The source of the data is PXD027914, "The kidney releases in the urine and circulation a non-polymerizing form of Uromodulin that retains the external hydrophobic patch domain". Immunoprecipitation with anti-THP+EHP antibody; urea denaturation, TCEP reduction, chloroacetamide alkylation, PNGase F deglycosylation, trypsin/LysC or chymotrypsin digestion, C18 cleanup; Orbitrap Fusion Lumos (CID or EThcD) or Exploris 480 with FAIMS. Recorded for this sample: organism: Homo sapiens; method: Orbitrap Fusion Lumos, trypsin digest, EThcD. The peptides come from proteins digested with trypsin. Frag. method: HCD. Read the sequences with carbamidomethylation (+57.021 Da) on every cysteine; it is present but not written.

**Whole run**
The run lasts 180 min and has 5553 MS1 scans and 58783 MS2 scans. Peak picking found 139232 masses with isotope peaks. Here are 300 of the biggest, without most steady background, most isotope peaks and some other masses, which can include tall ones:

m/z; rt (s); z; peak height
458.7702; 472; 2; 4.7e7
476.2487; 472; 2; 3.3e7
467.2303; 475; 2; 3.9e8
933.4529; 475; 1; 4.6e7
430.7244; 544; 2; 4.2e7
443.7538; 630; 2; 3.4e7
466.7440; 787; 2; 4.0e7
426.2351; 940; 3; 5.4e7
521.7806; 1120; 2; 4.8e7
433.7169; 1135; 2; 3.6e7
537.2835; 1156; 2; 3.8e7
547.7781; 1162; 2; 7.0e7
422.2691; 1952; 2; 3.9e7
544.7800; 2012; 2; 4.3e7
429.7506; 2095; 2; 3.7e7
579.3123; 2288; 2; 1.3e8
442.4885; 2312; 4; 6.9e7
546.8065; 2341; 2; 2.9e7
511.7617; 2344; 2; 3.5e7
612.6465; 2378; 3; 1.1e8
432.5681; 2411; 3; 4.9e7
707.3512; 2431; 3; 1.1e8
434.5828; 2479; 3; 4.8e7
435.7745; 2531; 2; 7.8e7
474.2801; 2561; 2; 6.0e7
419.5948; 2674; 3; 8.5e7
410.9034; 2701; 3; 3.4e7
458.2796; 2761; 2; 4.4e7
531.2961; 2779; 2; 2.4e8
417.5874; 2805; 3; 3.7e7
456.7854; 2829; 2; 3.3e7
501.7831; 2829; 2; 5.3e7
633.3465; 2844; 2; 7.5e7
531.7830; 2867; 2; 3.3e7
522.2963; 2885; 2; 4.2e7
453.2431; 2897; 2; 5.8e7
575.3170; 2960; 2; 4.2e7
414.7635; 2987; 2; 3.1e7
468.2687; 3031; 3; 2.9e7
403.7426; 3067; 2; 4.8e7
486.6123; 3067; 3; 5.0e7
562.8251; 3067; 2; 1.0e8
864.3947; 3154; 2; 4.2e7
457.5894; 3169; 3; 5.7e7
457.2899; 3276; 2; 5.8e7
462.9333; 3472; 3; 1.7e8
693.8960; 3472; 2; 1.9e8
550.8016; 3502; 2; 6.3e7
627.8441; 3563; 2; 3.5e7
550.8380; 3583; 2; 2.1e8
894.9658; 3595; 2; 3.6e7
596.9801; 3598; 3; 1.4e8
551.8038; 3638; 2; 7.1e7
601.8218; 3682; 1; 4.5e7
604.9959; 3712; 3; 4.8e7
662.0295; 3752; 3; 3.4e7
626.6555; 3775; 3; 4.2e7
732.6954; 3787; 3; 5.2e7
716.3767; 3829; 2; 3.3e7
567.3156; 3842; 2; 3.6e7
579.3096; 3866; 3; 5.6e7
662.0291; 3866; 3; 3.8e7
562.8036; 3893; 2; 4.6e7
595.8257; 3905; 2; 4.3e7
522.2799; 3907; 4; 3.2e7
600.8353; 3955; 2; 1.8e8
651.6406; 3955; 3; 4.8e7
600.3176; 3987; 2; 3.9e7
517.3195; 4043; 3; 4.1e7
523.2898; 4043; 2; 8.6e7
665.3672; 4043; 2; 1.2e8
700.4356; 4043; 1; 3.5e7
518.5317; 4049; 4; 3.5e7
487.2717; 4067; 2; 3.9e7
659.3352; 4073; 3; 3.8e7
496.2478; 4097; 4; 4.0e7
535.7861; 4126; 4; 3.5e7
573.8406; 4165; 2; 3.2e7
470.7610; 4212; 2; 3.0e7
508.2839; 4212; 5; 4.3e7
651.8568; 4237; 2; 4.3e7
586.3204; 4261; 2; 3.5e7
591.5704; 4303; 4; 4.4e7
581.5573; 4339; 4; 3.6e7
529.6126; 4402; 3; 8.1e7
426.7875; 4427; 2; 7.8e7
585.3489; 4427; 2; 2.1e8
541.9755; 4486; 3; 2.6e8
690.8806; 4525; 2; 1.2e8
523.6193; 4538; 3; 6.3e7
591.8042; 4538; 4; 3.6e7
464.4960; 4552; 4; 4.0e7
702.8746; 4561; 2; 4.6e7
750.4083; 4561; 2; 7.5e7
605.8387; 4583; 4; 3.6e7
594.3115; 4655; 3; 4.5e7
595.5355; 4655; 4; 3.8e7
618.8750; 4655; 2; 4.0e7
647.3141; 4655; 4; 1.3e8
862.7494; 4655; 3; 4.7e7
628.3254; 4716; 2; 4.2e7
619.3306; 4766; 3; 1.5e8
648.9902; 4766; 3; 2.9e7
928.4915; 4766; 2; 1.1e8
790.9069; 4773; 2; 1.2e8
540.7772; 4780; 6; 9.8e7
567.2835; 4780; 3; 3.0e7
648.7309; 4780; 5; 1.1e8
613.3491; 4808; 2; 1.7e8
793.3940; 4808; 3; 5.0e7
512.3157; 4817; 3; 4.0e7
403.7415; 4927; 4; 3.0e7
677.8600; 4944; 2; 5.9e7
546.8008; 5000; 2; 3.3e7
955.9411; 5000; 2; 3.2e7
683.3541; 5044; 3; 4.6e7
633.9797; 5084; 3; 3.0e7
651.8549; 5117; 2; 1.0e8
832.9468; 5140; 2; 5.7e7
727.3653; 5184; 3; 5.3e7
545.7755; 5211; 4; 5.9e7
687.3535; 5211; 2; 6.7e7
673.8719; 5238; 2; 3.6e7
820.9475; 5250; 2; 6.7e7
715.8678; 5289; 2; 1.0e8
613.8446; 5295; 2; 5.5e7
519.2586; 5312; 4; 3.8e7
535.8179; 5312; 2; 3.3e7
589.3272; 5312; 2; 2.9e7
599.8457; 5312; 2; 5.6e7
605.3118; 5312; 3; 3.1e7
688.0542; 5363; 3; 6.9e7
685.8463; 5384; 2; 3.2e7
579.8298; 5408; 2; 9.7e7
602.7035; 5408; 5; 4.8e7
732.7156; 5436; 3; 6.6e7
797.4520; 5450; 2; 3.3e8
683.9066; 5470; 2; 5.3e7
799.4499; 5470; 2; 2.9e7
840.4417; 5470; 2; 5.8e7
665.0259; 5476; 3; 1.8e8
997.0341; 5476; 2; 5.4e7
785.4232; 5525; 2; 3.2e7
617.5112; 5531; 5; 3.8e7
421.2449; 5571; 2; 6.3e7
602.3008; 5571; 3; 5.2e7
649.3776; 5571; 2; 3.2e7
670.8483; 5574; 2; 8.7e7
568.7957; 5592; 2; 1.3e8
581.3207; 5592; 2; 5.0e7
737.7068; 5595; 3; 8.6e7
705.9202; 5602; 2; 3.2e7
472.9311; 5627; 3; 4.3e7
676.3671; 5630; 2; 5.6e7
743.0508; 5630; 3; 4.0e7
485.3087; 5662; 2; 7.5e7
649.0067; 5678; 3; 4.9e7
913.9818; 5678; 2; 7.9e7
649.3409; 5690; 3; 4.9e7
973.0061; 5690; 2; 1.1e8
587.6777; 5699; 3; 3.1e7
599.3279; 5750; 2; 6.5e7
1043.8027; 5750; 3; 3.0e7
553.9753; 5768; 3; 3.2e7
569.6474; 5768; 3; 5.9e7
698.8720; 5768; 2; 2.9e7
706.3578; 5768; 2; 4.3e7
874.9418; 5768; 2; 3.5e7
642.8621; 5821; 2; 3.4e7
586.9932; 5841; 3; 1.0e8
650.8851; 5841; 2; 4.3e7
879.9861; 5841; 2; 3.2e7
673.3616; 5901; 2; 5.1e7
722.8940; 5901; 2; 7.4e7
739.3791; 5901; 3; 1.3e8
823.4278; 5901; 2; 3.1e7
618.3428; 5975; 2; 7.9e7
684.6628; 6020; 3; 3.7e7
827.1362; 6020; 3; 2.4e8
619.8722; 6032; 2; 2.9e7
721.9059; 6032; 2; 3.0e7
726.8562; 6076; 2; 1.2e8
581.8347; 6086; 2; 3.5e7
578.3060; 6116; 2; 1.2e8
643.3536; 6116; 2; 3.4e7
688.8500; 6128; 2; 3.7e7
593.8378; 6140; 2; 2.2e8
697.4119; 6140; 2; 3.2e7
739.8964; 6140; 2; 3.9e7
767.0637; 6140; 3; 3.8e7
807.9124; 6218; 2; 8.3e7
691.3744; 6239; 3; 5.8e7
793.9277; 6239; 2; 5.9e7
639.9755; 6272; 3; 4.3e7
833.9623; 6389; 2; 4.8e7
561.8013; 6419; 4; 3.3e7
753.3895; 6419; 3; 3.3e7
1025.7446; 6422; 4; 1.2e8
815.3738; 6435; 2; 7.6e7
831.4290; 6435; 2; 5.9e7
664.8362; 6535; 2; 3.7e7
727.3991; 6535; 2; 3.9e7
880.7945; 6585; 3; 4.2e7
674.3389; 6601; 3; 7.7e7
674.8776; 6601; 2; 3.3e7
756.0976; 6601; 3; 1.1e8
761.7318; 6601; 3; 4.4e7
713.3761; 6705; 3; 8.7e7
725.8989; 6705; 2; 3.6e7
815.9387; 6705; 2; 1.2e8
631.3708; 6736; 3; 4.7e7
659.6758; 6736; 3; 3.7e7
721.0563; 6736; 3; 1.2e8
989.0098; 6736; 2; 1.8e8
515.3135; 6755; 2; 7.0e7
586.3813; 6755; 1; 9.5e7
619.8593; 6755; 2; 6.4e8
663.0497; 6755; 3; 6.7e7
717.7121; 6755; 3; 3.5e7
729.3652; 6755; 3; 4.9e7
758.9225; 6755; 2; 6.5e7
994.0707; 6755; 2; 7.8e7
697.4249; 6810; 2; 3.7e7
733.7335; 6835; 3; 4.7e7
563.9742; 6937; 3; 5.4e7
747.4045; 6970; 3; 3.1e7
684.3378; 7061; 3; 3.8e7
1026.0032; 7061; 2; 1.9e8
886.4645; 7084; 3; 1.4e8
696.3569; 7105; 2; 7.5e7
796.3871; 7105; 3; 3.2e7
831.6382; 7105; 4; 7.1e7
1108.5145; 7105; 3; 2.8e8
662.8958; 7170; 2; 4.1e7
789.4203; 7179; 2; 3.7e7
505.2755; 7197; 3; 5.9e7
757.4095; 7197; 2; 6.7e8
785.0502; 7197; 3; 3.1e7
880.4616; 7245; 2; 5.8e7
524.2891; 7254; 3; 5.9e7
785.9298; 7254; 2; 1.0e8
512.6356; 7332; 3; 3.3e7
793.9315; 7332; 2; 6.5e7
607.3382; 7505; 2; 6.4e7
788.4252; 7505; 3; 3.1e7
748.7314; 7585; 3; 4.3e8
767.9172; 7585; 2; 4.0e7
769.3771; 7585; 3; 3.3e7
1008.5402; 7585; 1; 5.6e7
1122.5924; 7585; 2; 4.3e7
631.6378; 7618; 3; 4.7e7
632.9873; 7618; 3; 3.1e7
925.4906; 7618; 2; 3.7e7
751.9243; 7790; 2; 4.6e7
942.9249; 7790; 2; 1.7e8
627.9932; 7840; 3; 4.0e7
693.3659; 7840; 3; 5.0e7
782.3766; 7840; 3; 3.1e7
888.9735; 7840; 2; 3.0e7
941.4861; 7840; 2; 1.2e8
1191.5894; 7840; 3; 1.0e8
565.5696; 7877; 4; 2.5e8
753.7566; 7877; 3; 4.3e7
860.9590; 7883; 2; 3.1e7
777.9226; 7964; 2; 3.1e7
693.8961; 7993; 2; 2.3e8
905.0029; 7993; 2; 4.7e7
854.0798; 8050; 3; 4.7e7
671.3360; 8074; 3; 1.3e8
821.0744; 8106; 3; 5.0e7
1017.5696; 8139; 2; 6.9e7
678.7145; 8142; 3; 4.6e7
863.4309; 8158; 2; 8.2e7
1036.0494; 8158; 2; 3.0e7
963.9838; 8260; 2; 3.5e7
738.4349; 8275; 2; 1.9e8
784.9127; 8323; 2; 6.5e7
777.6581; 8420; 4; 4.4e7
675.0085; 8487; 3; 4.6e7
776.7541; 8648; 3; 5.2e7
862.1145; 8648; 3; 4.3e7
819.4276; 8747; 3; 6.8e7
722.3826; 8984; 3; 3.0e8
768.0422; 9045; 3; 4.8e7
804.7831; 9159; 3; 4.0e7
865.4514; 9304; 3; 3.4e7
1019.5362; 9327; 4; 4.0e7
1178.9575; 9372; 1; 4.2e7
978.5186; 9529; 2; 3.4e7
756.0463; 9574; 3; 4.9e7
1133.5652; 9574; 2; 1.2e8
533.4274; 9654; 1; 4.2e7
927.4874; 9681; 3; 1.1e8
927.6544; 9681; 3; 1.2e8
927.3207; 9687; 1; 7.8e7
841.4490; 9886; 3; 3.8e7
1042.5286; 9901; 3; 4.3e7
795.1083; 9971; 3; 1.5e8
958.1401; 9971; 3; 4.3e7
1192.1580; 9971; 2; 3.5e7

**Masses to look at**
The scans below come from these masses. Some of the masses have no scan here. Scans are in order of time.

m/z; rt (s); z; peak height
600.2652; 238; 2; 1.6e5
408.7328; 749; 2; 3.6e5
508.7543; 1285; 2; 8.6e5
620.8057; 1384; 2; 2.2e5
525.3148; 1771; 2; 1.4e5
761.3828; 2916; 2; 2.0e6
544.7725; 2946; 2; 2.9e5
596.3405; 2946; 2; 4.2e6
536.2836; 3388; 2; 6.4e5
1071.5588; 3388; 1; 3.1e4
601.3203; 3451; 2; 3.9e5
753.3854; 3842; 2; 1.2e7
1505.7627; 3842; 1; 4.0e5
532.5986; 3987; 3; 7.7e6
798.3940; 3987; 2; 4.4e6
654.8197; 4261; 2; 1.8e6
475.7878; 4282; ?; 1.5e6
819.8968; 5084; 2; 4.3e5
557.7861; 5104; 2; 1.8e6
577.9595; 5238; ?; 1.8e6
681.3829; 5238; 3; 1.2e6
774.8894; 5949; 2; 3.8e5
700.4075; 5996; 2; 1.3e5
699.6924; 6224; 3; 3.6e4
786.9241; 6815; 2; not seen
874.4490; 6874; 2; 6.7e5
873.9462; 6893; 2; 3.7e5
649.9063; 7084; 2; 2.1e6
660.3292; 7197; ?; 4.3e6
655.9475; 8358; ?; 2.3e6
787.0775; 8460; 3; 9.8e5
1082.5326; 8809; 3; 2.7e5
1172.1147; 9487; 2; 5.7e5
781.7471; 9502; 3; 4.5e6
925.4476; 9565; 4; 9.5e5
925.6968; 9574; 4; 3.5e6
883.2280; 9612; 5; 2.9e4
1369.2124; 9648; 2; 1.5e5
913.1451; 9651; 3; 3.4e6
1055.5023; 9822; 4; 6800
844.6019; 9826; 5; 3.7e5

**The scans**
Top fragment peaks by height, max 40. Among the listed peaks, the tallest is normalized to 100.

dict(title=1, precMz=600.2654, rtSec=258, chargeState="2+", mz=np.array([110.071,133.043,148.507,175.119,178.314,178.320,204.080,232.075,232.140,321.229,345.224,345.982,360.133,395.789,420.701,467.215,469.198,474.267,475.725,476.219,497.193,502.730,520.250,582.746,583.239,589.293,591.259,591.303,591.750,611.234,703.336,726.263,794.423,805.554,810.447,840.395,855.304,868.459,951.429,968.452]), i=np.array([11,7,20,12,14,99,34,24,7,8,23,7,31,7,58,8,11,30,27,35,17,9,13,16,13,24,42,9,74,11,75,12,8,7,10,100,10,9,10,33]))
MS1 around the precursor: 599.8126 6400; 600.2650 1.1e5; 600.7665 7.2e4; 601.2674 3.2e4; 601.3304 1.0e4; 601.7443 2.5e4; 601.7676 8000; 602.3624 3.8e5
Top candidate: CAQHNDELGR
How sure: 99%
Ion assignments: y1 (175.119); y2 (232.140); y3 (345.224); y4 (474.267); y5 (589.293); y6 (703.336); y7 (840.395); y7 2+ (420.701); y8 (968.452); y9 2+ (520.250); b2 (232.075); b3 (360.133); b4 (497.193); b5 (611.234); b6 (726.263); b7 (855.304); y8-NH3 (951.429); y8-H2O 2+ (475.725); y8-NH3 2+ (476.219); a1 (133.043); a2 (204.080); a4 (469.198); a5 (583.239); parent-H2O 2+ (591.259); parent-NH3 2+ (591.750); imm(H) (110.071)

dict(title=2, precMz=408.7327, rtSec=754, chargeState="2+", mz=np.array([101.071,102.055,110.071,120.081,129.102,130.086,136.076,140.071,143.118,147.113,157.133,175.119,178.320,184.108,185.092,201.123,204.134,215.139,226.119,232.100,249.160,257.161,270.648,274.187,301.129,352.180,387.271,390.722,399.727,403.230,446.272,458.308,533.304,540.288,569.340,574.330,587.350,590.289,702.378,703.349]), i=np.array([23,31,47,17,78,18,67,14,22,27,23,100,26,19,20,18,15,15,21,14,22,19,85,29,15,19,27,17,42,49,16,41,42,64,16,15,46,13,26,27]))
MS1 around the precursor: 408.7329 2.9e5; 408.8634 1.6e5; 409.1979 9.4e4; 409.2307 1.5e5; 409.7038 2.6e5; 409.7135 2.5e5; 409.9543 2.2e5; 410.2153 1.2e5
Top candidate: QTEALVR
How sure: 90%
Ion assignments: y1 (175.119); y2 (274.187); y3 (387.271); y4 (458.308); y5 (587.350); y2-NH3 (257.161); y5-H2O (569.340); a1 (101.071); parent-H2O 2+ (399.727); imm(E) (102.055)

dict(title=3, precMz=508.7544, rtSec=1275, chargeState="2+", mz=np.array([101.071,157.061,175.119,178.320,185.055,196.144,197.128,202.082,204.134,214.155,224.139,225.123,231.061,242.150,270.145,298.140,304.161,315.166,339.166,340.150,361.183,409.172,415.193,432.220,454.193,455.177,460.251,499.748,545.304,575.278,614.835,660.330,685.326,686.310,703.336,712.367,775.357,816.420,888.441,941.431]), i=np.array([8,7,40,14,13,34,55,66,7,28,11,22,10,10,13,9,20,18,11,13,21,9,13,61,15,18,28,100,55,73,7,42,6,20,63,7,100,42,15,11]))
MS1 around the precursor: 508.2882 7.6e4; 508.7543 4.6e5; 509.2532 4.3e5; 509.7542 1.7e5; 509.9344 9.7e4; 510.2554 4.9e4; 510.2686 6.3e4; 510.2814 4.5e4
Top candidate: QLDDIQER
How sure: 99%
Ion assignments: y1 (175.119); y2 (304.161); y3 (432.220); y4 (545.304); y5 (660.330); y6 (775.357); y7 (888.441); b2 (242.150); y3-NH3 (415.193); b2-H2O (224.139); b2-NH3 (225.123); b3-H2O (339.166); b3-NH3 (340.150); b4-H2O (454.193); b4-NH3 (455.177); a1 (101.071); a2 (214.155); parent-H2O 2+ (499.748); int. DD (231.061)
Apparently also in the isolation window: SNLQDVADR, 2+, precursor 509.25. Ions: b2 (202.082); b3 (315.166); y3 (361.183); y4 (460.251); y5 (575.278); y6 (703.336); y7 (816.420)

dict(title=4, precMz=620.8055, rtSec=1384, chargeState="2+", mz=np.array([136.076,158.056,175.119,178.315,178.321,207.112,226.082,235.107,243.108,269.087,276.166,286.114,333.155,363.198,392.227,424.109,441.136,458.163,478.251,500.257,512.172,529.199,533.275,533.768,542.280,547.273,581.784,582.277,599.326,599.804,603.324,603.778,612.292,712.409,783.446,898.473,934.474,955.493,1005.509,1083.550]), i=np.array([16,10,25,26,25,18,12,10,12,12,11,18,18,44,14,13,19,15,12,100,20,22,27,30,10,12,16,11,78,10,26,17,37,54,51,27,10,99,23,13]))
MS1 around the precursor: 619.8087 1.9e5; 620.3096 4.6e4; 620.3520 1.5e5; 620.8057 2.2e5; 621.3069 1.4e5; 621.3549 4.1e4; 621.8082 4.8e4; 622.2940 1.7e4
Top candidate: (carb)-NQGDALVHSTR
How sure: 85%
Also possible: another sequence or form [15%]
Ion assignments: y1 (175.119); y2 (276.166); y3 (363.198); y4 (500.257); y5 (599.326); y6 (712.409); y7 (783.446); y7 2+ (392.227); y8 (898.473); y9 (955.493); y9 2+ (478.251); y10 (1083.550); y10 2+ (542.280); b1 (158.056); b2 (286.114); b4 (458.163); b5 (529.199); y10-H2O 2+ (533.275); y10-NH3 2+ (533.768); b2-NH3 (269.087); b4-NH3 (441.136); b5-NH3 (512.172); parent-NH3 2+ (612.292)

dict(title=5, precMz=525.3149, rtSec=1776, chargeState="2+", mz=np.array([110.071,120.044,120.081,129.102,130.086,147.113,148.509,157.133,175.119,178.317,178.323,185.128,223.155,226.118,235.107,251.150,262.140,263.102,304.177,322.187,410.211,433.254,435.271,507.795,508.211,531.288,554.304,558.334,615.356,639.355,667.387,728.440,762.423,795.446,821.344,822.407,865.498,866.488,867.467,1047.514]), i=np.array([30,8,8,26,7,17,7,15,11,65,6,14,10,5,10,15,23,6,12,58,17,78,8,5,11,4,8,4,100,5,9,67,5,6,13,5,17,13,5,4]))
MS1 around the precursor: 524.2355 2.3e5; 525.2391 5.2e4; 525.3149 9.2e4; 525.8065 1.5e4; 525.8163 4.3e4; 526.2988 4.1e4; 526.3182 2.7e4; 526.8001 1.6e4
Top candidate: ALHLGAQAIR
How sure: 99%
Ion assignments: y1 (175.119); y5 (558.334); y6 (615.356); y7 (728.440); y8 (865.498); y8 2+ (433.254); b2 (185.128); b3 (322.187); b4 (435.271); b8 (762.423); b3-H2O (304.177); a2 (157.133); int. LH-CO (223.155); int. LH (251.150); imm(H) (110.071)
Apparently also in the isolation window: ALAQIIHER, 2+, precursor 525.81. Ions: y4 (554.304); y5 (667.387); y6 (795.446); y7 (866.488)

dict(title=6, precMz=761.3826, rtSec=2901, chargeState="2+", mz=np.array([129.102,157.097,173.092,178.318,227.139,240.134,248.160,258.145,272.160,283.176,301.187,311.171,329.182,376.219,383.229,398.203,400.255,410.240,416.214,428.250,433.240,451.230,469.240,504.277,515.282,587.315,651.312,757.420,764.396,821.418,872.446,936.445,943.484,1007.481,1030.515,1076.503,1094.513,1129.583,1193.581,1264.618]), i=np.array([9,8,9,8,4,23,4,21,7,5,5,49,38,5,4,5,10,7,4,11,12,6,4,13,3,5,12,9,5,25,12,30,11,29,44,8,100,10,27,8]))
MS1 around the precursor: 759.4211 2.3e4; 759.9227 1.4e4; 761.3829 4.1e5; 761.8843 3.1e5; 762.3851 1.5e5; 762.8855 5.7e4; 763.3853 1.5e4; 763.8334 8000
Top candidate: GVTAVSADGLM(ox)AGGATK
How sure: 99%
Ion assignments: y2 (248.160); y4 (376.219); y5 (433.240); y6 (504.277); y7 (651.312); y8 (764.396); y9 (821.418); y10 (936.445); y11 (1007.481); y12 (1094.513); y13 (1193.581); y14 (1264.618); b2 (157.097); b3 (258.145); b4 (329.182); b5 (428.250); b6 (515.282); y3-H2O (301.187); y5-NH3 (416.214); y7-CH4SO (587.315); y9-CH4SO (757.420); y10-CH4SO (872.446); y11-CH4SO (943.484); y12-CH4SO (1030.515); y12-H2O (1076.503); y13-CH4SO (1129.583); b3-H2O (240.134); b4-H2O (311.171); b5-H2O (410.240); a2 (129.102); a5 (400.255); int. TA (173.092); int. VTA (272.160)

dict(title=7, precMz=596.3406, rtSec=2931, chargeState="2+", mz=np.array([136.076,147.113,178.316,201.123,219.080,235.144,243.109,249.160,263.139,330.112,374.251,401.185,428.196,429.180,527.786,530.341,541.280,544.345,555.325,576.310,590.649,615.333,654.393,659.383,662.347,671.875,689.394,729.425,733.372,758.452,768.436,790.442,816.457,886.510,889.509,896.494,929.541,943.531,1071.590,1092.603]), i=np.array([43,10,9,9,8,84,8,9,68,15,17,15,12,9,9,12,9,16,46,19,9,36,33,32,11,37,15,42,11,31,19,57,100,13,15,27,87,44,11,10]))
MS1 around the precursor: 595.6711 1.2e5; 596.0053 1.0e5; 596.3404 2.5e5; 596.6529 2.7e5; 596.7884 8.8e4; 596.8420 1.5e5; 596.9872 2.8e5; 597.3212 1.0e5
Top candidate: VYLSGQGGALVK
How sure: 99%
Ion assignments: y1 (147.113); y6 (544.345); y8 (729.425); y9 (816.457); y10 (929.541); y11 (1092.603); b2 (263.139); a2 (235.144); int. LS (201.123); int. GQG (243.109); imm(Y) (136.076)

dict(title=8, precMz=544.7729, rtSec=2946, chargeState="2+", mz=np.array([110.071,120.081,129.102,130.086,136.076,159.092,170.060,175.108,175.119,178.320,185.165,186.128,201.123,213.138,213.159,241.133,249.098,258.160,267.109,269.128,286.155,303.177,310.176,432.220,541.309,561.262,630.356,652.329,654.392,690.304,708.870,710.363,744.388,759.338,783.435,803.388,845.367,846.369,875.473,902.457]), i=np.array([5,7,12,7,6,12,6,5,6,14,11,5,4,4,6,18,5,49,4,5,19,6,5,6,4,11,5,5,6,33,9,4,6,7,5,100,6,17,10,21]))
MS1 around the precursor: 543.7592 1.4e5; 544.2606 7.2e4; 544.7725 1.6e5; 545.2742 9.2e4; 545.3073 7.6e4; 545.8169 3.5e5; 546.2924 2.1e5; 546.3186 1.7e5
Top candidate: WVIEEEGAR
How sure: 99%
Ion assignments: y1 (175.119); y3 (303.177); y4 (432.220); y5 (561.262); y6 (690.304); y7 (803.388); y8 (902.457); b2 (286.155); a2 (258.160); int. VI-CO (185.165); int. VI (213.159); imm(W) (159.092)

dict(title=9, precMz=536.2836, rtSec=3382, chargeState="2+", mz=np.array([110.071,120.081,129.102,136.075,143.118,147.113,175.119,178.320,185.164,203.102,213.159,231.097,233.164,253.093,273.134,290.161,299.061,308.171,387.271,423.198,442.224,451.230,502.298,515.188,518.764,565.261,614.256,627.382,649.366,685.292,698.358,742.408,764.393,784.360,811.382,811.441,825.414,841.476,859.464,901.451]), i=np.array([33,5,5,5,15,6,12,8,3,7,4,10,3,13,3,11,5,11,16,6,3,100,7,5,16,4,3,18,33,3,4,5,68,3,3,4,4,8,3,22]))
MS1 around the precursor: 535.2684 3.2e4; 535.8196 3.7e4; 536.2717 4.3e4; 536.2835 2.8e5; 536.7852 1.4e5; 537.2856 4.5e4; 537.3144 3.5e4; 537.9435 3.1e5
Top candidate: GIHDFDVLR
How sure: 99%
Ion assignments: y1 (175.119); y3 (387.271); y4 (502.298); y5 (649.366); y6 (764.393); y7 (901.451); y7 2+ (451.230); b3 (308.171); b4 (423.198); b6 (685.292); b7 (784.360); y7-H2O 2+ (442.224); b3-H2O (290.161); a2 (143.118); int. VL-CO (185.164); int. VL (213.159); int. HD (253.093); int. HDFD (515.188); imm(H) (110.071); imm(F) (120.081)

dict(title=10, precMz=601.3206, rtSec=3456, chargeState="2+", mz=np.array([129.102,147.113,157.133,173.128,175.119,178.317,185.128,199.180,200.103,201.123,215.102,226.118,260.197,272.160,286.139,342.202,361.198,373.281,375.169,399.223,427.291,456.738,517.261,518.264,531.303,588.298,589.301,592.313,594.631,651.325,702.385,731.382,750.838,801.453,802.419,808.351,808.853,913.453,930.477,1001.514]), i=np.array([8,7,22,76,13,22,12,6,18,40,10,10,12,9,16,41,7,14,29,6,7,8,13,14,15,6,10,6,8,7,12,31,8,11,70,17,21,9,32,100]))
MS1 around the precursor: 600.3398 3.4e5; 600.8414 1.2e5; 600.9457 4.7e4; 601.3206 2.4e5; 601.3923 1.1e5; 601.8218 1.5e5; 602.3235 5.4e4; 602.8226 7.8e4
Top candidate: TVAQAEAGLWR
How sure: 98%
Ion assignments: y1 (175.119); y2 (361.198); y4 (531.303); y6 (731.382); y7 (802.419); y8 (930.477); y9 (1001.514); b2 (201.123); b3 (272.160); y8-NH3 (913.453); y8-H2O 2+ (456.738); a2 (173.128); parent-H2O 2+ (592.313); int. AQ (200.103)
Apparently also in the isolation window: VDALVIAPADSK, 2+, precursor 599.84. Ions: y1 (147.113); b2 (215.102); b3 (286.139); b4 (399.223); y5 (517.261); y6 (588.298)

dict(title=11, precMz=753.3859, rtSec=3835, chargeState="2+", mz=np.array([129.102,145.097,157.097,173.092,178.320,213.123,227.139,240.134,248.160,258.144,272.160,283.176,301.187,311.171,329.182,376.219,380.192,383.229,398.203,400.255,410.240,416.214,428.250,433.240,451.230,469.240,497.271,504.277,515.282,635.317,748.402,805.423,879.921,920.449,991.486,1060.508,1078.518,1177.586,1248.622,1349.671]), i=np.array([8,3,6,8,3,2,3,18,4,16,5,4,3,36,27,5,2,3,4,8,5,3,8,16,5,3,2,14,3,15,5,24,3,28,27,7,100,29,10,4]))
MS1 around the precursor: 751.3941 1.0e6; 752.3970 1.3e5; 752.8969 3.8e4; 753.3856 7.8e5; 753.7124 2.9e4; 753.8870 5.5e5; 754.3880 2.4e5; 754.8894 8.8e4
Compared with scan 6, this peptide measures about 15.99 Da lighter. Recurring here: scan 6's b3, b4, b5, b6, y2, y4, y5 and y6. Moved by the same mass: scan 6's y7 to 635.317, y8 to 748.402, y9 to 805.423, y10 to 920.449, y11 to 991.486.
Top candidate: GVTAVSADGLMAGGATK
How sure: 99%
Ion assignments: y2 (248.160); y4 (376.219); y5 (433.240); y6 (504.277); y7 (635.317); y8 (748.402); y9 (805.423); y10 (920.449); y11 (991.486); y12 (1078.518); y13 (1177.586); y14 (1248.622); y15 (1349.671); b2 (157.097); b3 (258.144); b4 (329.182); b5 (428.250); b6 (515.282); y3-H2O (301.187); y5-NH3 (416.214); y12-H2O (1060.508); b3-H2O (240.134); b4-H2O (311.171); b5-H2O (410.240); b6-H2O (497.271); a2 (129.102); a5 (400.255); int. TA-CO (145.097); int. TA (173.092); int. VTA (272.160)

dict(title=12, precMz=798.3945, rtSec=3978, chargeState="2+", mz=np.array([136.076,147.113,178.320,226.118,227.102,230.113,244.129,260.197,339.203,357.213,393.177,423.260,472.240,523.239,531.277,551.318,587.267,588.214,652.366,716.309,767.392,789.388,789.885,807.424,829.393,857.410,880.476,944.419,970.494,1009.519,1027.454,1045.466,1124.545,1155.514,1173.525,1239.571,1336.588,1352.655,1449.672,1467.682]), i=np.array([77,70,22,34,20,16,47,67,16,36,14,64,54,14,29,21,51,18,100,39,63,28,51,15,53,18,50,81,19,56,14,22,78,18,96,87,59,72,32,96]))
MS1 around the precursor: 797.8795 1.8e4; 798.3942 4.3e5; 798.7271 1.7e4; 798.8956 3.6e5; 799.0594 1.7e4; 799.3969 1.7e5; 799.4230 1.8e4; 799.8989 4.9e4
Top candidate: KDLDDEIDTQYLK
How sure: 99%
Ion assignments: y1 (147.113); y2 (260.197); y3 (423.260); y4 (551.318); y5 (652.366); y6 (767.392); y7 (880.476); y8 (1009.519); y9 (1124.545); y10 (1239.571); y11 (1352.655); y12 (1467.682); b2 (244.129); b3 (357.213); b4 (472.240); b5 (587.267); b6 (716.309); b7 (829.393); b8 (944.419); b9 (1045.466); b9 2+ (523.239); b10 (1173.525); b11 (1336.588); b12 (1449.672); b2-H2O (226.118); b2-NH3 (227.102); b3-H2O (339.203); b9-H2O (1027.454); b10-H2O (1155.514); parent-H2O 2+ (789.388); parent-NH3 2+ (789.885); int. TQ (230.113); int. TQY (393.177); imm(Y) (136.076)

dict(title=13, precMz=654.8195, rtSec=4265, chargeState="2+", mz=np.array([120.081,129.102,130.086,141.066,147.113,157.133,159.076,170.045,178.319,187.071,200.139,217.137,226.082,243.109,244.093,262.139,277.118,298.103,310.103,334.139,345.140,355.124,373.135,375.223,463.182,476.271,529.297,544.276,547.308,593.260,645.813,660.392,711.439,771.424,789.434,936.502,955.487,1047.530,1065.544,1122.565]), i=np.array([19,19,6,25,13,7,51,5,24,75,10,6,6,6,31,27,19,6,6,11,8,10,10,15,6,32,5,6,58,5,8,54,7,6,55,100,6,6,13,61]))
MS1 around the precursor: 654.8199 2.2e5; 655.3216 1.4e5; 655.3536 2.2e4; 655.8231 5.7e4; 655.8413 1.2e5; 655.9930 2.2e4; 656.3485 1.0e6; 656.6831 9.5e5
Top candidate: GEGEFEIATIDK
How sure: 50%
Also possible: GEGEFEIATLDK [50%]
I/L variants: identical fragment masses.
Ion assignments (top candidate): y1 (147.113); y2 (262.139); y3 (375.223); y4 (476.271); y5 (547.308); y6 (660.392); y7 (789.434); y8 (936.502); y9 (1065.544); y10 (1122.565); b2 (187.071); b3 (244.093); b4 (373.135); y1-H2O (129.102); y1-NH3 (130.086); y5-H2O (529.297); y7-H2O (771.424); y9-H2O (1047.530); b3-H2O (226.082); b4-H2O (355.124); a2 (159.076); a4 (345.140); parent-H2O 2+ (645.813); int. EF (277.118); int. GEF (334.139); int. EGEF (463.182); imm(F) (120.081)

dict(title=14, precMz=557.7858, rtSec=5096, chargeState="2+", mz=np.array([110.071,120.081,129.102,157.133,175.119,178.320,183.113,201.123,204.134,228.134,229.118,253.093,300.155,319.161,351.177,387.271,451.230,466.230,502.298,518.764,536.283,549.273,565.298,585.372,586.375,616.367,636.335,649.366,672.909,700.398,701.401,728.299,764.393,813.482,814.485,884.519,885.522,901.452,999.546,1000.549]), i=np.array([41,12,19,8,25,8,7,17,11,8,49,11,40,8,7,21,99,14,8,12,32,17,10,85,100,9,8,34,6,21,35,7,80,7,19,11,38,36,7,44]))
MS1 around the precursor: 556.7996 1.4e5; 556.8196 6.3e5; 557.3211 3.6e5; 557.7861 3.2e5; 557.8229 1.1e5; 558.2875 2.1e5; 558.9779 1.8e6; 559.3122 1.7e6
Compared with scan 9, the neutral mass is about 43.00 Da heavier. Recurring here: that scan's y1, y3, y4, y5, y6, y7 and y7 2+. Shifted by that mass: that scan's b3 to 351.177, b6 to 728.299.
Top candidate: (carb)-GIHDFDVLR
How sure: 70%
Also possible: another sequence or form [30%]
Ion assignments: y1 (175.119); y3 (387.271); y4 (502.298); y5 (649.366); y6 (764.393); y7 (901.452); y7 2+ (451.230); b3 (351.177); b6 (728.299); parent-NH3 2+ (549.273); imm(H) (110.071); imm(F) (120.081)

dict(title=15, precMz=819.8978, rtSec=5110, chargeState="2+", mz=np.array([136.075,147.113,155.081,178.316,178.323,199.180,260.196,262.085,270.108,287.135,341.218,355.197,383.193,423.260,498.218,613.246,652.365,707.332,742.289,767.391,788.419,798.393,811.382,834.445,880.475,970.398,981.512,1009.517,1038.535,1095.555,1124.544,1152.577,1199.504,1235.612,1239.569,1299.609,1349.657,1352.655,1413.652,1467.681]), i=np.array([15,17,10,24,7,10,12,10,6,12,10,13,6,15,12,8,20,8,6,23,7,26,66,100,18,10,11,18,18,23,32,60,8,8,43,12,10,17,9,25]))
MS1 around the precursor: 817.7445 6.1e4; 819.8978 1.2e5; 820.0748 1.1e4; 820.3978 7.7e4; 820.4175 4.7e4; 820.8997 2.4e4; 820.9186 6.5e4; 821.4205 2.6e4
Compared with scan 12, this peptide measures about 43.01 Da heavier. The peaks in common include scan 12's y5, y6, y7, y8, y9, y10, y11 and y12. Moved by the same mass: scan 12's b2 to 287.135.
Top candidate: (carb)-KDLDDEIDTQYLK
How sure: 90%
Ion assignments: y1 (147.113); y2 (260.196); y3 (423.260); y5 (652.365); y6 (767.391); y7 (880.475); y8 (1009.517); y9 (1124.544); y10 (1239.569); y11 (1352.655); y12 (1467.681); b2 (287.135); b2-NH3 (270.108); b3-NH3 (383.193); b4-NH3 (498.218); b5-NH3 (613.246); b6-NH3 (742.289); b8-NH3 (970.398); b10-NH3 (1199.504); parent-NH3 2+ (811.382); imm(Y) (136.075)

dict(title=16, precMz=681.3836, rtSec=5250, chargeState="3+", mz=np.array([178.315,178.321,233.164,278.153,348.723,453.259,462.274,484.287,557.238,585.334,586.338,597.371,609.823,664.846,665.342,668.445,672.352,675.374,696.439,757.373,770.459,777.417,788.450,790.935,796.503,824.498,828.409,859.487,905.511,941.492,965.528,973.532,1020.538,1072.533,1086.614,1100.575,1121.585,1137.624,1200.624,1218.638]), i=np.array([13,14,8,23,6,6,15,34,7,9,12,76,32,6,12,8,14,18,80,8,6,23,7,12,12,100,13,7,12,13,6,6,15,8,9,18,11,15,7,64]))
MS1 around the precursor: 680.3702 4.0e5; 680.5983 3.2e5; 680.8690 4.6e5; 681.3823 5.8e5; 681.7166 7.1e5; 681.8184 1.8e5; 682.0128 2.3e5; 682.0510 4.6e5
Top candidate: RVLDIVQPTDKTVDALMK
How sure: 99%
Ion assignments: y2 (278.153); y4 (462.274); y7 (777.417); y8 (905.511); y8 2+ (453.259); y9 (1020.538); y10 (1121.585); y11 (1218.638); y11 2+ (609.823); b4 (484.287); b5 (597.371); b6 (696.439); b6 2+ (348.723); b7 (824.498); b10 (1137.624); b14 2+ (790.935); y11-H2O (1200.624); y12-H2O 2+ (664.846); y12-NH3 2+ (665.342); a6 (668.445); a7 (796.503); parent-H2O 3+ (675.374)

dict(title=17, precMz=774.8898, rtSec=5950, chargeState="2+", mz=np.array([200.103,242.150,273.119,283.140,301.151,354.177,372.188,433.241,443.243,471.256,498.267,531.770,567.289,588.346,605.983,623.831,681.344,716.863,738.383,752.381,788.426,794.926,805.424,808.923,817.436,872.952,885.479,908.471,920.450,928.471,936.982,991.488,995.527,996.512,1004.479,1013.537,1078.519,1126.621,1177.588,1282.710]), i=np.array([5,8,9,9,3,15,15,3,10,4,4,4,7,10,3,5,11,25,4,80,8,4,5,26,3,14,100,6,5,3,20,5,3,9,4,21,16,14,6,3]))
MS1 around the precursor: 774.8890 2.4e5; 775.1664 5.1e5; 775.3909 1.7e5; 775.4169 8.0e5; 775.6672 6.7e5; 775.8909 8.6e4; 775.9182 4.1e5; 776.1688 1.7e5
Relative to scan 11, the neutral mass is about 43.01 Da heavier. Recurring here: scan 11's y5, y9, y10, y11, y12 and y13. Moved by the same mass: that scan's b2 to 200.103, b3 to 301.151, b4 to 372.188, b5 to 471.256.
Top candidate: (carb)-GVTAVSADGLMAGGATK
How sure: 85%
Also possible: another sequence or form [15%]
Ion assignments: y5 (433.241); y9 (805.424); y10 (920.450); y11 (991.488); y12 (1078.519); y13 (1177.588); b2 (200.103); b3 (301.151); b4 (372.188); b5 (471.256); b3-H2O (283.140); b4-H2O (354.177)

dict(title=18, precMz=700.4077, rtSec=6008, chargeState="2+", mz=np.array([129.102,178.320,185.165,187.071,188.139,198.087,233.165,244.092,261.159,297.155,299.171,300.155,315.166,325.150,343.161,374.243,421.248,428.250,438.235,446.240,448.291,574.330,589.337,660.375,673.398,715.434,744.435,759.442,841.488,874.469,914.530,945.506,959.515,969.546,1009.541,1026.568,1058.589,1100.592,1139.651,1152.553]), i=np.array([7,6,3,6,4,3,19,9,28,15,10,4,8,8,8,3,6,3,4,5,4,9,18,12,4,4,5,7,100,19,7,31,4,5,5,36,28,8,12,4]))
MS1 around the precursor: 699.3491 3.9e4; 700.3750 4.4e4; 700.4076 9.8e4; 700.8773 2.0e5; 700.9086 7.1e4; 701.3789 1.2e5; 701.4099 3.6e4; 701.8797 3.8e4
Top candidate: LFIGQPAVSAALGR
How sure: 99%
Ion assignments: y6 (574.330); y7 (673.398); y8 (744.435); y9 (841.488); y9 2+ (421.248); y10 (969.546); y11 (1026.568); y12 (1139.651); b2 (261.159); b3 (374.243); y11-NH3 (1009.541); a2 (233.165); int. QPA (297.155); int. IGQ (299.171); int. FIGQ (446.240)
Apparently also in the isolation window: EGGVLADVAPTMLK, 2+, precursor 700.88. Ions: b2 (187.071); b3 (244.092); b4 (343.161); y5 (589.337); y6 (660.375); y7 (759.442); y8 (874.469); y9 (945.506); y10 (1058.589)

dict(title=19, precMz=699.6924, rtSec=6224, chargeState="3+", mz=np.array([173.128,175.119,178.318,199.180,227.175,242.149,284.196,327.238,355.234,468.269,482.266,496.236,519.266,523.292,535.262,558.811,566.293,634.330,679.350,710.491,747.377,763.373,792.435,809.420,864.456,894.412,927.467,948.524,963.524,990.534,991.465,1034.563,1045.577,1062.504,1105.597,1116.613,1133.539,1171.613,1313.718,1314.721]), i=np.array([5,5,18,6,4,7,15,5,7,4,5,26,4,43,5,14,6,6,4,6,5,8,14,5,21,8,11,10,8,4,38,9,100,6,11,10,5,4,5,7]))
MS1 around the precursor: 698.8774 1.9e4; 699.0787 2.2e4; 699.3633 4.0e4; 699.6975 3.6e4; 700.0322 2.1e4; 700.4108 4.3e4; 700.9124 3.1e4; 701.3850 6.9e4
Top candidate: none found
Several fragments fit a peptide of similar m/z: LGIAPGVLQTFQR, 2+, precursor 700.41. Ions: y1 (175.119); b3 (284.196); b4 (355.234); y5 (679.350); y6 (792.435); y8 (948.524); y9 (1045.577); y10 (1116.613)

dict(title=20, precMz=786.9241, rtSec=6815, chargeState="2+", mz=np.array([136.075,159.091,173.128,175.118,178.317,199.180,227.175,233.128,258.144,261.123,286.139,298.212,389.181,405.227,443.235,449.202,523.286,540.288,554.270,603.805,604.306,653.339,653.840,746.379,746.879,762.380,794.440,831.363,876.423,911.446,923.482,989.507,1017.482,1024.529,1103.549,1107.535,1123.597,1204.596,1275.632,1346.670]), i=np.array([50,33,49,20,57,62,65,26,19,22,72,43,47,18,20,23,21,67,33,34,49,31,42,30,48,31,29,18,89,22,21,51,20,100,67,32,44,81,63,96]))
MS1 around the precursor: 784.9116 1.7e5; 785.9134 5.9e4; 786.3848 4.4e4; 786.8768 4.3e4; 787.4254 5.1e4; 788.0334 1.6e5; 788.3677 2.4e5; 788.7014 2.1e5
Top candidate: ILAATNLNLEDMVR
How sure: 99%
Ion assignments: y1 (175.118); y3 (405.227); y6 (762.380); y7 (876.423); y8 (989.507); y9 (1103.549); y10 (1204.596); y11 (1275.632); y12 (1346.670); b2 (227.175); b3 (298.212); b8-NH3 (794.440); a2 (199.180)

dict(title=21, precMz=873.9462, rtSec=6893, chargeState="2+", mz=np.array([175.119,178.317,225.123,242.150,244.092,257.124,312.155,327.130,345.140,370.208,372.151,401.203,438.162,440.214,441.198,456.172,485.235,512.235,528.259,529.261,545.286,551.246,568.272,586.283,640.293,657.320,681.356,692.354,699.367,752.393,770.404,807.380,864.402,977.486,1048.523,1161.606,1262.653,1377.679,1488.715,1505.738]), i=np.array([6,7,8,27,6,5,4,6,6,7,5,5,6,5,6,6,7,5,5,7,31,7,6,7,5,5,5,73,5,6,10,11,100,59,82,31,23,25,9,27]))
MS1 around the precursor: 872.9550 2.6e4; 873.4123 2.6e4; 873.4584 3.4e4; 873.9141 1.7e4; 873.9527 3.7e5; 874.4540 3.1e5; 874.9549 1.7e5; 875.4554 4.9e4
Top candidate: LQQDTLAIGDFPLCR
How sure: 70%
Also possible: LQQDTLALGDFPLCR [30%]
I/L variants: identical fragment masses.
Ion assignments (top candidate): y1 (175.119); y4 (545.286); y5 (692.354); y6 (807.380); y7 (864.402); y8 (977.486); y9 (1048.523); y10 (1161.606); y11 (1262.653); y12 (1377.679); y13 (1505.738); b2 (242.150); b3 (370.208); b4 (485.235); b5 (586.283); b6 (699.367); b7 (770.404); y4-NH3 (528.259); y13-NH3 (1488.715); b2-NH3 (225.123); b5-H2O (568.272); b6-H2O (681.356); b7-H2O (752.393); int. QD (244.092); int. QQ (257.124); int. QDT-H2O (327.130); int. QDT (345.140); int. QQD (372.151); int. DTLA (401.203)

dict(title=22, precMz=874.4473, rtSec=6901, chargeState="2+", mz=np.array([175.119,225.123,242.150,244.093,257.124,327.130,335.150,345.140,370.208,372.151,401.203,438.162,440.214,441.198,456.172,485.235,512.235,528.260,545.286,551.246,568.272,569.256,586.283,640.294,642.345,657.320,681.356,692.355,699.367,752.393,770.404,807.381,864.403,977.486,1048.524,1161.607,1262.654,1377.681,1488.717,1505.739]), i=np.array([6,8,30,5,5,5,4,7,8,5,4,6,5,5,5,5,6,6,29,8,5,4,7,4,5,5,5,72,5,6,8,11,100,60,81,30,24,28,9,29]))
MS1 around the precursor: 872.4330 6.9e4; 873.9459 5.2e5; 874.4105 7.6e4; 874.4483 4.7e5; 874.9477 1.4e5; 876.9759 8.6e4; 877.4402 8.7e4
Top candidate: LQQDTLAIGDFPLCR with an M+1 precursor
How sure: 50%
Also possible: LQQDTLALGDFPLCR with an M+1 precursor [50%]
I/L variants: identical fragment masses.
Ion assignments (top candidate): y1 (175.119); y2 (335.150); y4 (545.286); y5 (692.355); y6 (807.381); y7 (864.403); y8 (977.486); y9 (1048.524); y10 (1161.607); y11 (1262.654); y12 (1377.681); y13 (1505.739); b2 (242.150); b3 (370.208); b4 (485.235); b5 (586.283); b6 (699.367); b7 (770.404); y4-NH3 (528.260); y13-NH3 (1488.717); b2-NH3 (225.123); b5-H2O (568.272); b5-NH3 (569.256); b6-H2O (681.356); b7-H2O (752.393); int. QD (244.093); int. QQ (257.124); int. QDT-H2O (327.130); int. QDT (345.140); int. QQD (372.151); int. DTLA (401.203)

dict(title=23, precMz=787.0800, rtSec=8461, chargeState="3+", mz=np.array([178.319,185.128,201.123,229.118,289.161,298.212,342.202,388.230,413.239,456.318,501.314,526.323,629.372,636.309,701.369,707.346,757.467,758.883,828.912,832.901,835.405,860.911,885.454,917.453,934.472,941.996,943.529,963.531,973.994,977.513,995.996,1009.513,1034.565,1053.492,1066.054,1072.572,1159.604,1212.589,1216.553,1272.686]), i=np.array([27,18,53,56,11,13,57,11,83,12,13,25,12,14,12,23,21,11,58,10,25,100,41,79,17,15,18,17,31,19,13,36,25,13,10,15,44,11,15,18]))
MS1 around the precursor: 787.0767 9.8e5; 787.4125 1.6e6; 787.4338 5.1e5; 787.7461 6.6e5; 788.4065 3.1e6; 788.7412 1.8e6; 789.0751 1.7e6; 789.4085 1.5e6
Top candidate: DIIAILGM(ox)DELSEADKQLVNR
How sure: 99%
Ion assignments: y2 (289.161); y3 (388.230); y4 (501.314); y5 (629.372); y6 (757.467); y8 (943.529); y9 (1072.572); y10 (1159.604); y11 (1272.686); y12 2+ (701.369); y13 2+ (758.883); y15 2+ (860.911); y16 2+ (917.453); y17 2+ (973.994); y18 2+ (1009.513); y19 2+ (1066.054); b2 (229.118); b3 (342.202); b4 (413.239); b5 (526.323); y15-CH4SO 2+ (828.912); y16-CH4SO 2+ (885.454); y17-CH4SO 2+ (941.996); y18-CH4SO 2+ (977.513); a2 (201.123); int. IA (185.128); int. IIA (298.212)

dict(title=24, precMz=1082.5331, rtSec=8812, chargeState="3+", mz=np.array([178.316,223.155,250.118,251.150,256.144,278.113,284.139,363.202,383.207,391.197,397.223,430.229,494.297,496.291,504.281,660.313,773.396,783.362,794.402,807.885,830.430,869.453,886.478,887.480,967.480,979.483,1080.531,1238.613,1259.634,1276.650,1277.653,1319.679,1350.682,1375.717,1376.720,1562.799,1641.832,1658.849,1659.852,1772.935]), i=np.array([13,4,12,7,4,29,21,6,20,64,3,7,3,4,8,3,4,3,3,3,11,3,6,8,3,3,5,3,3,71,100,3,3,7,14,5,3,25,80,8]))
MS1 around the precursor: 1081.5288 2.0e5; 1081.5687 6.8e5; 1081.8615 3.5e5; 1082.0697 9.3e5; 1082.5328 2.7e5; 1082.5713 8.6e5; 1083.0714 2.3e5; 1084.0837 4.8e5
Top candidate: HLTTIYISHGDPDYYFGLDTLTAAFPDAK with an M+3 precursor
How sure: 45%
Also possible: another sequence or form [55%]
Ion assignments: y4 (430.229); y13 (1319.679); b2 (251.150); b11 (1238.613); a2 (223.155)

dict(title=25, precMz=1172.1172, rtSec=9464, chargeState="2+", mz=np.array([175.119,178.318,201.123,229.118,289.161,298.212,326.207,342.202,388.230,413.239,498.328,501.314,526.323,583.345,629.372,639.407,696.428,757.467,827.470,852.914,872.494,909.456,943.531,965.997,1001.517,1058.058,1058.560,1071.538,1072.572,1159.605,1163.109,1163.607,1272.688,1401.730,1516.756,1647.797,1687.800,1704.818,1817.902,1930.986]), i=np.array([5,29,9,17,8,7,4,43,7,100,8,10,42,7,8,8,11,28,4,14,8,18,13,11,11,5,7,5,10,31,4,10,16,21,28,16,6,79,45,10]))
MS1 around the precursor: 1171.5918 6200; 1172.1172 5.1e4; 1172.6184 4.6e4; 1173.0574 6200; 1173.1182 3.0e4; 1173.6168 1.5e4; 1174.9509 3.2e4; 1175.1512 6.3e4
Against scan 23, the neutral mass is about 16.00 Da lighter. Shared peaks include scan 23's y3, y4, y5, y6, y8, y9, y10 and y11. Moved by the same mass, divided by the ion's charge: that scan's y15 2+ to 852.914, y16 2+ to 909.456, y17 2+ to 965.997, y18 2+ to 1001.517, y19 2+ to 1058.058.
Top candidate: DIIAILGMDELSEADKQLVNR
How sure: 99%
Ion assignments: y1 (175.119); y2 (289.161); y3 (388.230); y4 (501.314); y5 (629.372); y6 (757.467); y7 (872.494); y8 (943.531); y9 (1072.572); y10 (1159.605); y11 (1272.688); y12 (1401.730); y13 (1516.756); y14 (1647.797); y15 (1704.818); y15 2+ (852.914); y16 (1817.902); y16 2+ (909.456); y17 (1930.986); y17 2+ (965.997); y18 2+ (1001.517); y19 2+ (1058.058); b2 (229.118); b3 (342.202); b4 (413.239); b5 (526.323); b6 (639.407); b7 (696.428); b8 (827.470); b10 (1071.538); y15-NH3 (1687.800); a2 (201.123); a5 (498.328); parent-H2O 2+ (1163.109); parent-NH3 2+ (1163.607); int. IIA (298.212); y19 2+ 13C (1058.560)

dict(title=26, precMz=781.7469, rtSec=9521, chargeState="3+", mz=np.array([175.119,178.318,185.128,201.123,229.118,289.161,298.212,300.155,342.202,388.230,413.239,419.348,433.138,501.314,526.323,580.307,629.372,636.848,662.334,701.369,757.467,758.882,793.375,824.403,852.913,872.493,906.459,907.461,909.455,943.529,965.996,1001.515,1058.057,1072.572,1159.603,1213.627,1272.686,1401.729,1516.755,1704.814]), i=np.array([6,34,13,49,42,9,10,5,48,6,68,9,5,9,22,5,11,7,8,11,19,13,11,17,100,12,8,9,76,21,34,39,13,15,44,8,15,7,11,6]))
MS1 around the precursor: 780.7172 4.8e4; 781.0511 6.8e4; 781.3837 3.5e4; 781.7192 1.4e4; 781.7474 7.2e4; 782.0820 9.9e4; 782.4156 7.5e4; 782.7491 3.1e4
The same neutral mass as scan 25, in a different charge state. The peaks in common include that scan's y12, y13, y15, y15 2+, y16 2+, y17 2+, y18 2+ and y19 2+.
Top candidate: DIIAILGMDELSEADKQLVNR
How sure: 99%
Ion assignments: y1 (175.119); y2 (289.161); y3 (388.230); y4 (501.314); y5 (629.372); y6 (757.467); y7 (872.493); y8 (943.529); y9 (1072.572); y10 (1159.603); y10 2+ (580.307); y11 (1272.686); y11 2+ (636.848); y12 (1401.729); y12 2+ (701.369); y13 (1516.755); y13 2+ (758.882); y14 2+ (824.403); y15 (1704.814); y15 2+ (852.913); y16 2+ (909.455); y17 2+ (965.996); y18 2+ (1001.515); y19 2+ (1058.057); b2 (229.118); b3 (342.202); b4 (413.239); b5 (526.323); a2 (201.123); int. IA (185.128); int. IIA (298.212); int. GMDE (433.138)

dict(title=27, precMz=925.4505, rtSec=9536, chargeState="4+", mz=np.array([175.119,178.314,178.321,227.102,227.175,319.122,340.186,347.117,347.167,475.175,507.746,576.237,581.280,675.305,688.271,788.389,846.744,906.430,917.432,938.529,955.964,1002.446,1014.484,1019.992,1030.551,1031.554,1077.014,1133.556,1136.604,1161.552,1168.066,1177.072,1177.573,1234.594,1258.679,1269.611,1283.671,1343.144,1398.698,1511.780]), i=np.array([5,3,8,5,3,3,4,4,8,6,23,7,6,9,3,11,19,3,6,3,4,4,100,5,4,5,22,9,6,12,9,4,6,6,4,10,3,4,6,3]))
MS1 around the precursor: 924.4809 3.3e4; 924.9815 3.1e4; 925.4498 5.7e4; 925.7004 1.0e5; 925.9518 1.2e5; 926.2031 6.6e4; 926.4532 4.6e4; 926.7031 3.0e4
Top candidate: CWQLGDKNPISFIHDVGAGGLSNAFPELVNDGDR
How sure: 99%
Ion assignments: y1 (175.119); y3 (347.167); y5 (576.237); y6 (675.305); y7 (788.389); y8 (917.432); y9 (1014.484); y9 2+ (507.746); y10 (1161.552); y10 2+ (581.280); b2 (347.117); b3 (475.175); b8 (1002.446); b15 2+ (906.430); b16 2+ (955.964); b18 2+ (1019.992); b20 2+ (1077.014); b21 2+ (1133.556); b22 2+ (1177.072); b24 2+ (1269.611); b24 3+ (846.744); b25 2+ (1343.144); b22-H2O 2+ (1168.066); a2 (319.122); int. PE (227.102); int. PEL (340.186); b22 2+ 13C (1177.573)

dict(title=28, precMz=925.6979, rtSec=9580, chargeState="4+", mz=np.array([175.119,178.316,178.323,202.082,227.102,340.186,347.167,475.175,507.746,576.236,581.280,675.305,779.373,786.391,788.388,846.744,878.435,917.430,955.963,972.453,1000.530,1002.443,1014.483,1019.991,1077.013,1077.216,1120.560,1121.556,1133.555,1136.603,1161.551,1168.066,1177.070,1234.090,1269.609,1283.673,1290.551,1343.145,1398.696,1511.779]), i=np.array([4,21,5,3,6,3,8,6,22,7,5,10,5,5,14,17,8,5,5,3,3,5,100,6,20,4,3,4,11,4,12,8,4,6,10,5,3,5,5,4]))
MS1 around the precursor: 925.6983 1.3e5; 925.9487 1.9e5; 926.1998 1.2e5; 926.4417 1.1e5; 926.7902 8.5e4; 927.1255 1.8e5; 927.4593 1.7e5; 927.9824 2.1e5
Top candidate: CWQLGDKNPISFIHDVGAGGLSNAFPELVNDGDR with an M+1 precursor
How sure: 90%
Ion assignments: y1 (175.119); y3 (347.167); y5 (576.236); y6 (675.305); y7 (788.388); y8 (917.430); y9 (1014.483); y9 2+ (507.746); y10 (1161.551); y10 2+ (581.280); b3 (475.175); b8 (1002.443); b16 2+ (955.963); b18 2+ (1019.991); b20 2+ (1077.013); b21 2+ (1133.555); b22 2+ (1177.070); b23 2+ (1234.090); b24 2+ (1269.609); b24 3+ (846.744); b25 2+ (1343.145); b22-H2O 2+ (1168.066); int. SN (202.082); int. PE (227.102); int. PEL (340.186)

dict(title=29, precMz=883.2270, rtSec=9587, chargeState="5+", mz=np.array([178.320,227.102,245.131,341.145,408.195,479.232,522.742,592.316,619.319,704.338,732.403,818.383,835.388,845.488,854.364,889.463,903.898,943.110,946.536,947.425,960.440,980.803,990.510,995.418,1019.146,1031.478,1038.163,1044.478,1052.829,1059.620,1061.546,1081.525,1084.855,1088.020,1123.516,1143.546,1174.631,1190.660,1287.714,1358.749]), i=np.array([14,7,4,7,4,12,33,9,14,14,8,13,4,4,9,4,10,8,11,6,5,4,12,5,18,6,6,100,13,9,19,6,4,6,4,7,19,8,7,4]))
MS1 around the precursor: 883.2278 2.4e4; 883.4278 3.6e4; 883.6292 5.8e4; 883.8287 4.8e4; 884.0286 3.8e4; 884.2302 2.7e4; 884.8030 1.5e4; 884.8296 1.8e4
Top candidate: RGACNYLCKPADADDVLAALLSEHADLDTLVPENPMSVDR
How sure: 90%
Ion assignments: y6 (704.338); y7 (818.383); y8 (947.425); y9 (1044.478); y9 2+ (522.742); y10 (1143.546); b7 (835.388); b8 (995.418); b9 (1123.516); b15 2+ (854.364); b16 2+ (903.898); b17 2+ (960.440); b19 2+ (1031.478); b20 2+ (1088.020); b26 3+ (943.110); b27 3+ (980.803); b28 3+ (1019.146); b29 3+ (1052.829); int. PE (227.102); int. PEN (341.145)

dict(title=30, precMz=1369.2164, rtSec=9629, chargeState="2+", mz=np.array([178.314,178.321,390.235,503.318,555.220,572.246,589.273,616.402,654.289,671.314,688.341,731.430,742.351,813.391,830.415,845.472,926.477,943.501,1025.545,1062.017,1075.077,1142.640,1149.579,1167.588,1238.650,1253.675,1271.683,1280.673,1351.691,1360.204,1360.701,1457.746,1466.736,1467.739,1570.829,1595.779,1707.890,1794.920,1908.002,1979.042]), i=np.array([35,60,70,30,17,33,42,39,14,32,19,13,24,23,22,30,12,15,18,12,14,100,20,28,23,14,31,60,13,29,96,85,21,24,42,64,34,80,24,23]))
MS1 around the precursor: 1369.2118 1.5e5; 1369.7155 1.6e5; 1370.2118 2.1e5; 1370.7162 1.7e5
Top candidate: NFGGNVVAAISHLGEEPSINDLIGSVK
How sure: 99%
Ion assignments: y4 (390.235); y5 (503.318); y6 (616.402); y7 (731.430); y8 (845.472); y11 (1142.640); y12 (1271.683); y14 (1457.746); y15 (1570.829); y16 (1707.890); y17 (1794.920); y18 (1908.002); y19 (1979.042); y20 2+ (1025.545); y21 2+ (1075.077); y25 2+ (1238.650); b6 (589.273); b7 (688.341); b9 (830.415); b10 (943.501); b12 (1167.588); b13 (1280.673); b15 (1466.736); b16 (1595.779); y12-H2O (1253.675); b6-NH3 (572.246); b7-NH3 (671.314); b8-NH3 (742.351); b9-NH3 (813.391); b10-NH3 (926.477); b12-H2O (1149.579); parent-H2O 2+ (1360.204); parent-NH3 2+ (1360.701); b15 13C (1467.739)

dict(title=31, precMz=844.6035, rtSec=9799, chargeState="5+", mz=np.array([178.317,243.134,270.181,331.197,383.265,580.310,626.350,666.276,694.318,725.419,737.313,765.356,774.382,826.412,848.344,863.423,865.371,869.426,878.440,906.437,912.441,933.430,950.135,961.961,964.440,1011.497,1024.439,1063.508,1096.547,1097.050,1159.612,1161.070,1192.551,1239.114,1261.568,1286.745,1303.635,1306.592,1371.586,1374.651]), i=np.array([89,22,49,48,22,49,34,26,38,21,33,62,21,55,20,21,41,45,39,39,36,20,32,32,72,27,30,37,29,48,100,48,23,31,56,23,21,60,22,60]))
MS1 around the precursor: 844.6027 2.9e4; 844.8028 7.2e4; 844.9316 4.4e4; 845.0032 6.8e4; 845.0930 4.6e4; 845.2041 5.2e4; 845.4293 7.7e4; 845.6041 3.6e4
Top candidate: VTNLTDYGCFAELEEGVEGLVHVSEMDWTNKNIHPSK
How sure: 90%
Ion assignments: y3 (331.197); y16 2+ (961.961); y17 2+ (1011.497); y19 2+ (1096.547); y20 2+ (1161.070); y20 3+ (774.382); y22 2+ (1239.114); y22 3+ (826.412); y23 2+ (1303.635); y23 3+ (869.426); y24 3+ (912.441); y25 3+ (950.135); y31 3+ (1192.551); b9 (1024.439); b12 (1371.586); int. GLV (270.181); y19 2+ 13C (1097.050)

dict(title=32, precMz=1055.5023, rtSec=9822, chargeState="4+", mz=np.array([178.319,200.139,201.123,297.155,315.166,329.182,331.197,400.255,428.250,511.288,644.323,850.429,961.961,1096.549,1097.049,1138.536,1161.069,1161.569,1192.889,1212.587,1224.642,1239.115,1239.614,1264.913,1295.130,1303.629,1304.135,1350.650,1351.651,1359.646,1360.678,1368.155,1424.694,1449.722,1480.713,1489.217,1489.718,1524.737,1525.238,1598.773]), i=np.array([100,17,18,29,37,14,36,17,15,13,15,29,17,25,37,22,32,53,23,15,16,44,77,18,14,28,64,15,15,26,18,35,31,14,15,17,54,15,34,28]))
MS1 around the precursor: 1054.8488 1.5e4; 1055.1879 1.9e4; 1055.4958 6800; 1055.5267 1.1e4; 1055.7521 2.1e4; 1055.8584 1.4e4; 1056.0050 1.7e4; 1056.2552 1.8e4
Same neutral mass as scan 31, at another charge and at about the same time. Recurring here: scan 31's y3, y16 2+, y19 2+, y20 2+, y22 2+ and y23 2+.
Top candidate: VTNLTDYGCFAELEEGVEGLVHVSEMDWTNKNIHPSK
How sure: 90%
Ion assignments: y3 (331.197); y10 (1224.642); y16 2+ (961.961); y19 2+ (1096.549); y20 2+ (1161.069); y22 2+ (1239.115); y23 2+ (1303.629); y24 2+ (1368.155); y25 2+ (1424.694); y26 2+ (1489.217); y27 2+ (1524.737); b2 (201.123); b3 (315.166); b4 (428.250); b6 (644.323); y23-NH3 2+ (1295.130); y24-NH3 2+ (1359.646); y26-NH3 2+ (1480.713); b3-H2O (297.155); b5-H2O (511.288); a4 (400.255); int. TNL (329.182); y19 2+ 13C (1097.049); y20 2+ 13C (1161.569); y22 2+ 13C (1239.614); y23 2+ 13C (1304.135); y26 2+ 13C (1489.718); y27 2+ 13C (1525.238)

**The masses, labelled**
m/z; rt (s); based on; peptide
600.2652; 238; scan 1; CAQHNDELGR
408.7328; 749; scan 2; QTEALVR
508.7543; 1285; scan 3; QLDDIQER
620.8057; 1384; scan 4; (carb)-NQGDALVHSTR
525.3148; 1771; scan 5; ALHLGAQAIR
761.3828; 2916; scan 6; GVTAVSADGLM(ox)AGGATK
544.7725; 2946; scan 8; WVIEEEGAR
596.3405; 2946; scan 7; VYLSGQGGALVK
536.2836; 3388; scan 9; GIHDFDVLR
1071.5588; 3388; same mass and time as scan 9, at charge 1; GIHDFDVLR
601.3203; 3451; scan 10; TVAQAEAGLWR
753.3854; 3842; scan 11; GVTAVSADGLMAGGATK
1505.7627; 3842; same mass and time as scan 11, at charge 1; GVTAVSADGLMAGGATK
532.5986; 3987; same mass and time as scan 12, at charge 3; KDLDDEIDTQYLK
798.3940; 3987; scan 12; KDLDDEIDTQYLK
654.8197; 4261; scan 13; GEGEFEIATIDK (I or L uncertain)
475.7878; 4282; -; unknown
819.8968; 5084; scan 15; (carb)-KDLDDEIDTQYLK
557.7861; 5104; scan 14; (carb)-GIHDFDVLR (uncertain)
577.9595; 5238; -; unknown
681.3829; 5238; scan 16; RVLDIVQPTDKTVDALMK
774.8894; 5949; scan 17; (carb)-GVTAVSADGLMAGGATK
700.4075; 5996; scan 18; LFIGQPAVSAALGR
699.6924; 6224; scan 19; unknown
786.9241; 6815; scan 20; ILAATNLNLEDMVR
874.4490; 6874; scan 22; LQQDTLAIGDFPLCR with an M+1 precursor (I or L uncertain)
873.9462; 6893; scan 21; LQQDTLAIGDFPLCR (I or L uncertain)
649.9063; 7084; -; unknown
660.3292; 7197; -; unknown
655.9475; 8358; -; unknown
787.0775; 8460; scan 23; DIIAILGM(ox)DELSEADKQLVNR
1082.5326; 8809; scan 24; HLTTIYISHGDPDYYFGLDTLTAAFPDAK with an M+3 precursor (only a guess)
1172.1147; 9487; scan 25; DIIAILGMDELSEADKQLVNR
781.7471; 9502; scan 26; DIIAILGMDELSEADKQLVNR
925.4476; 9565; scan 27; CWQLGDKNPISFIHDVGAGGLSNAFPELVNDGDR
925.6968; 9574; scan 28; CWQLGDKNPISFIHDVGAGGLSNAFPELVNDGDR with an M+1 precursor
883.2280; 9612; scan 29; RGACNYLCKPADADDVLAALLSEHADLDTLVPENPMSVDR
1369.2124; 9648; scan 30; NFGGNVVAAISHLGEEPSINDLIGSVK
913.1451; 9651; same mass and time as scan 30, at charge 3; NFGGNVVAAISHLGEEPSINDLIGSVK
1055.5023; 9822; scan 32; VTNLTDYGCFAELEEGVEGLVHVSEMDWTNKNIHPSK
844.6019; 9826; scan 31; VTNLTDYGCFAELEEGVEGLVHVSEMDWTNKNIHPSK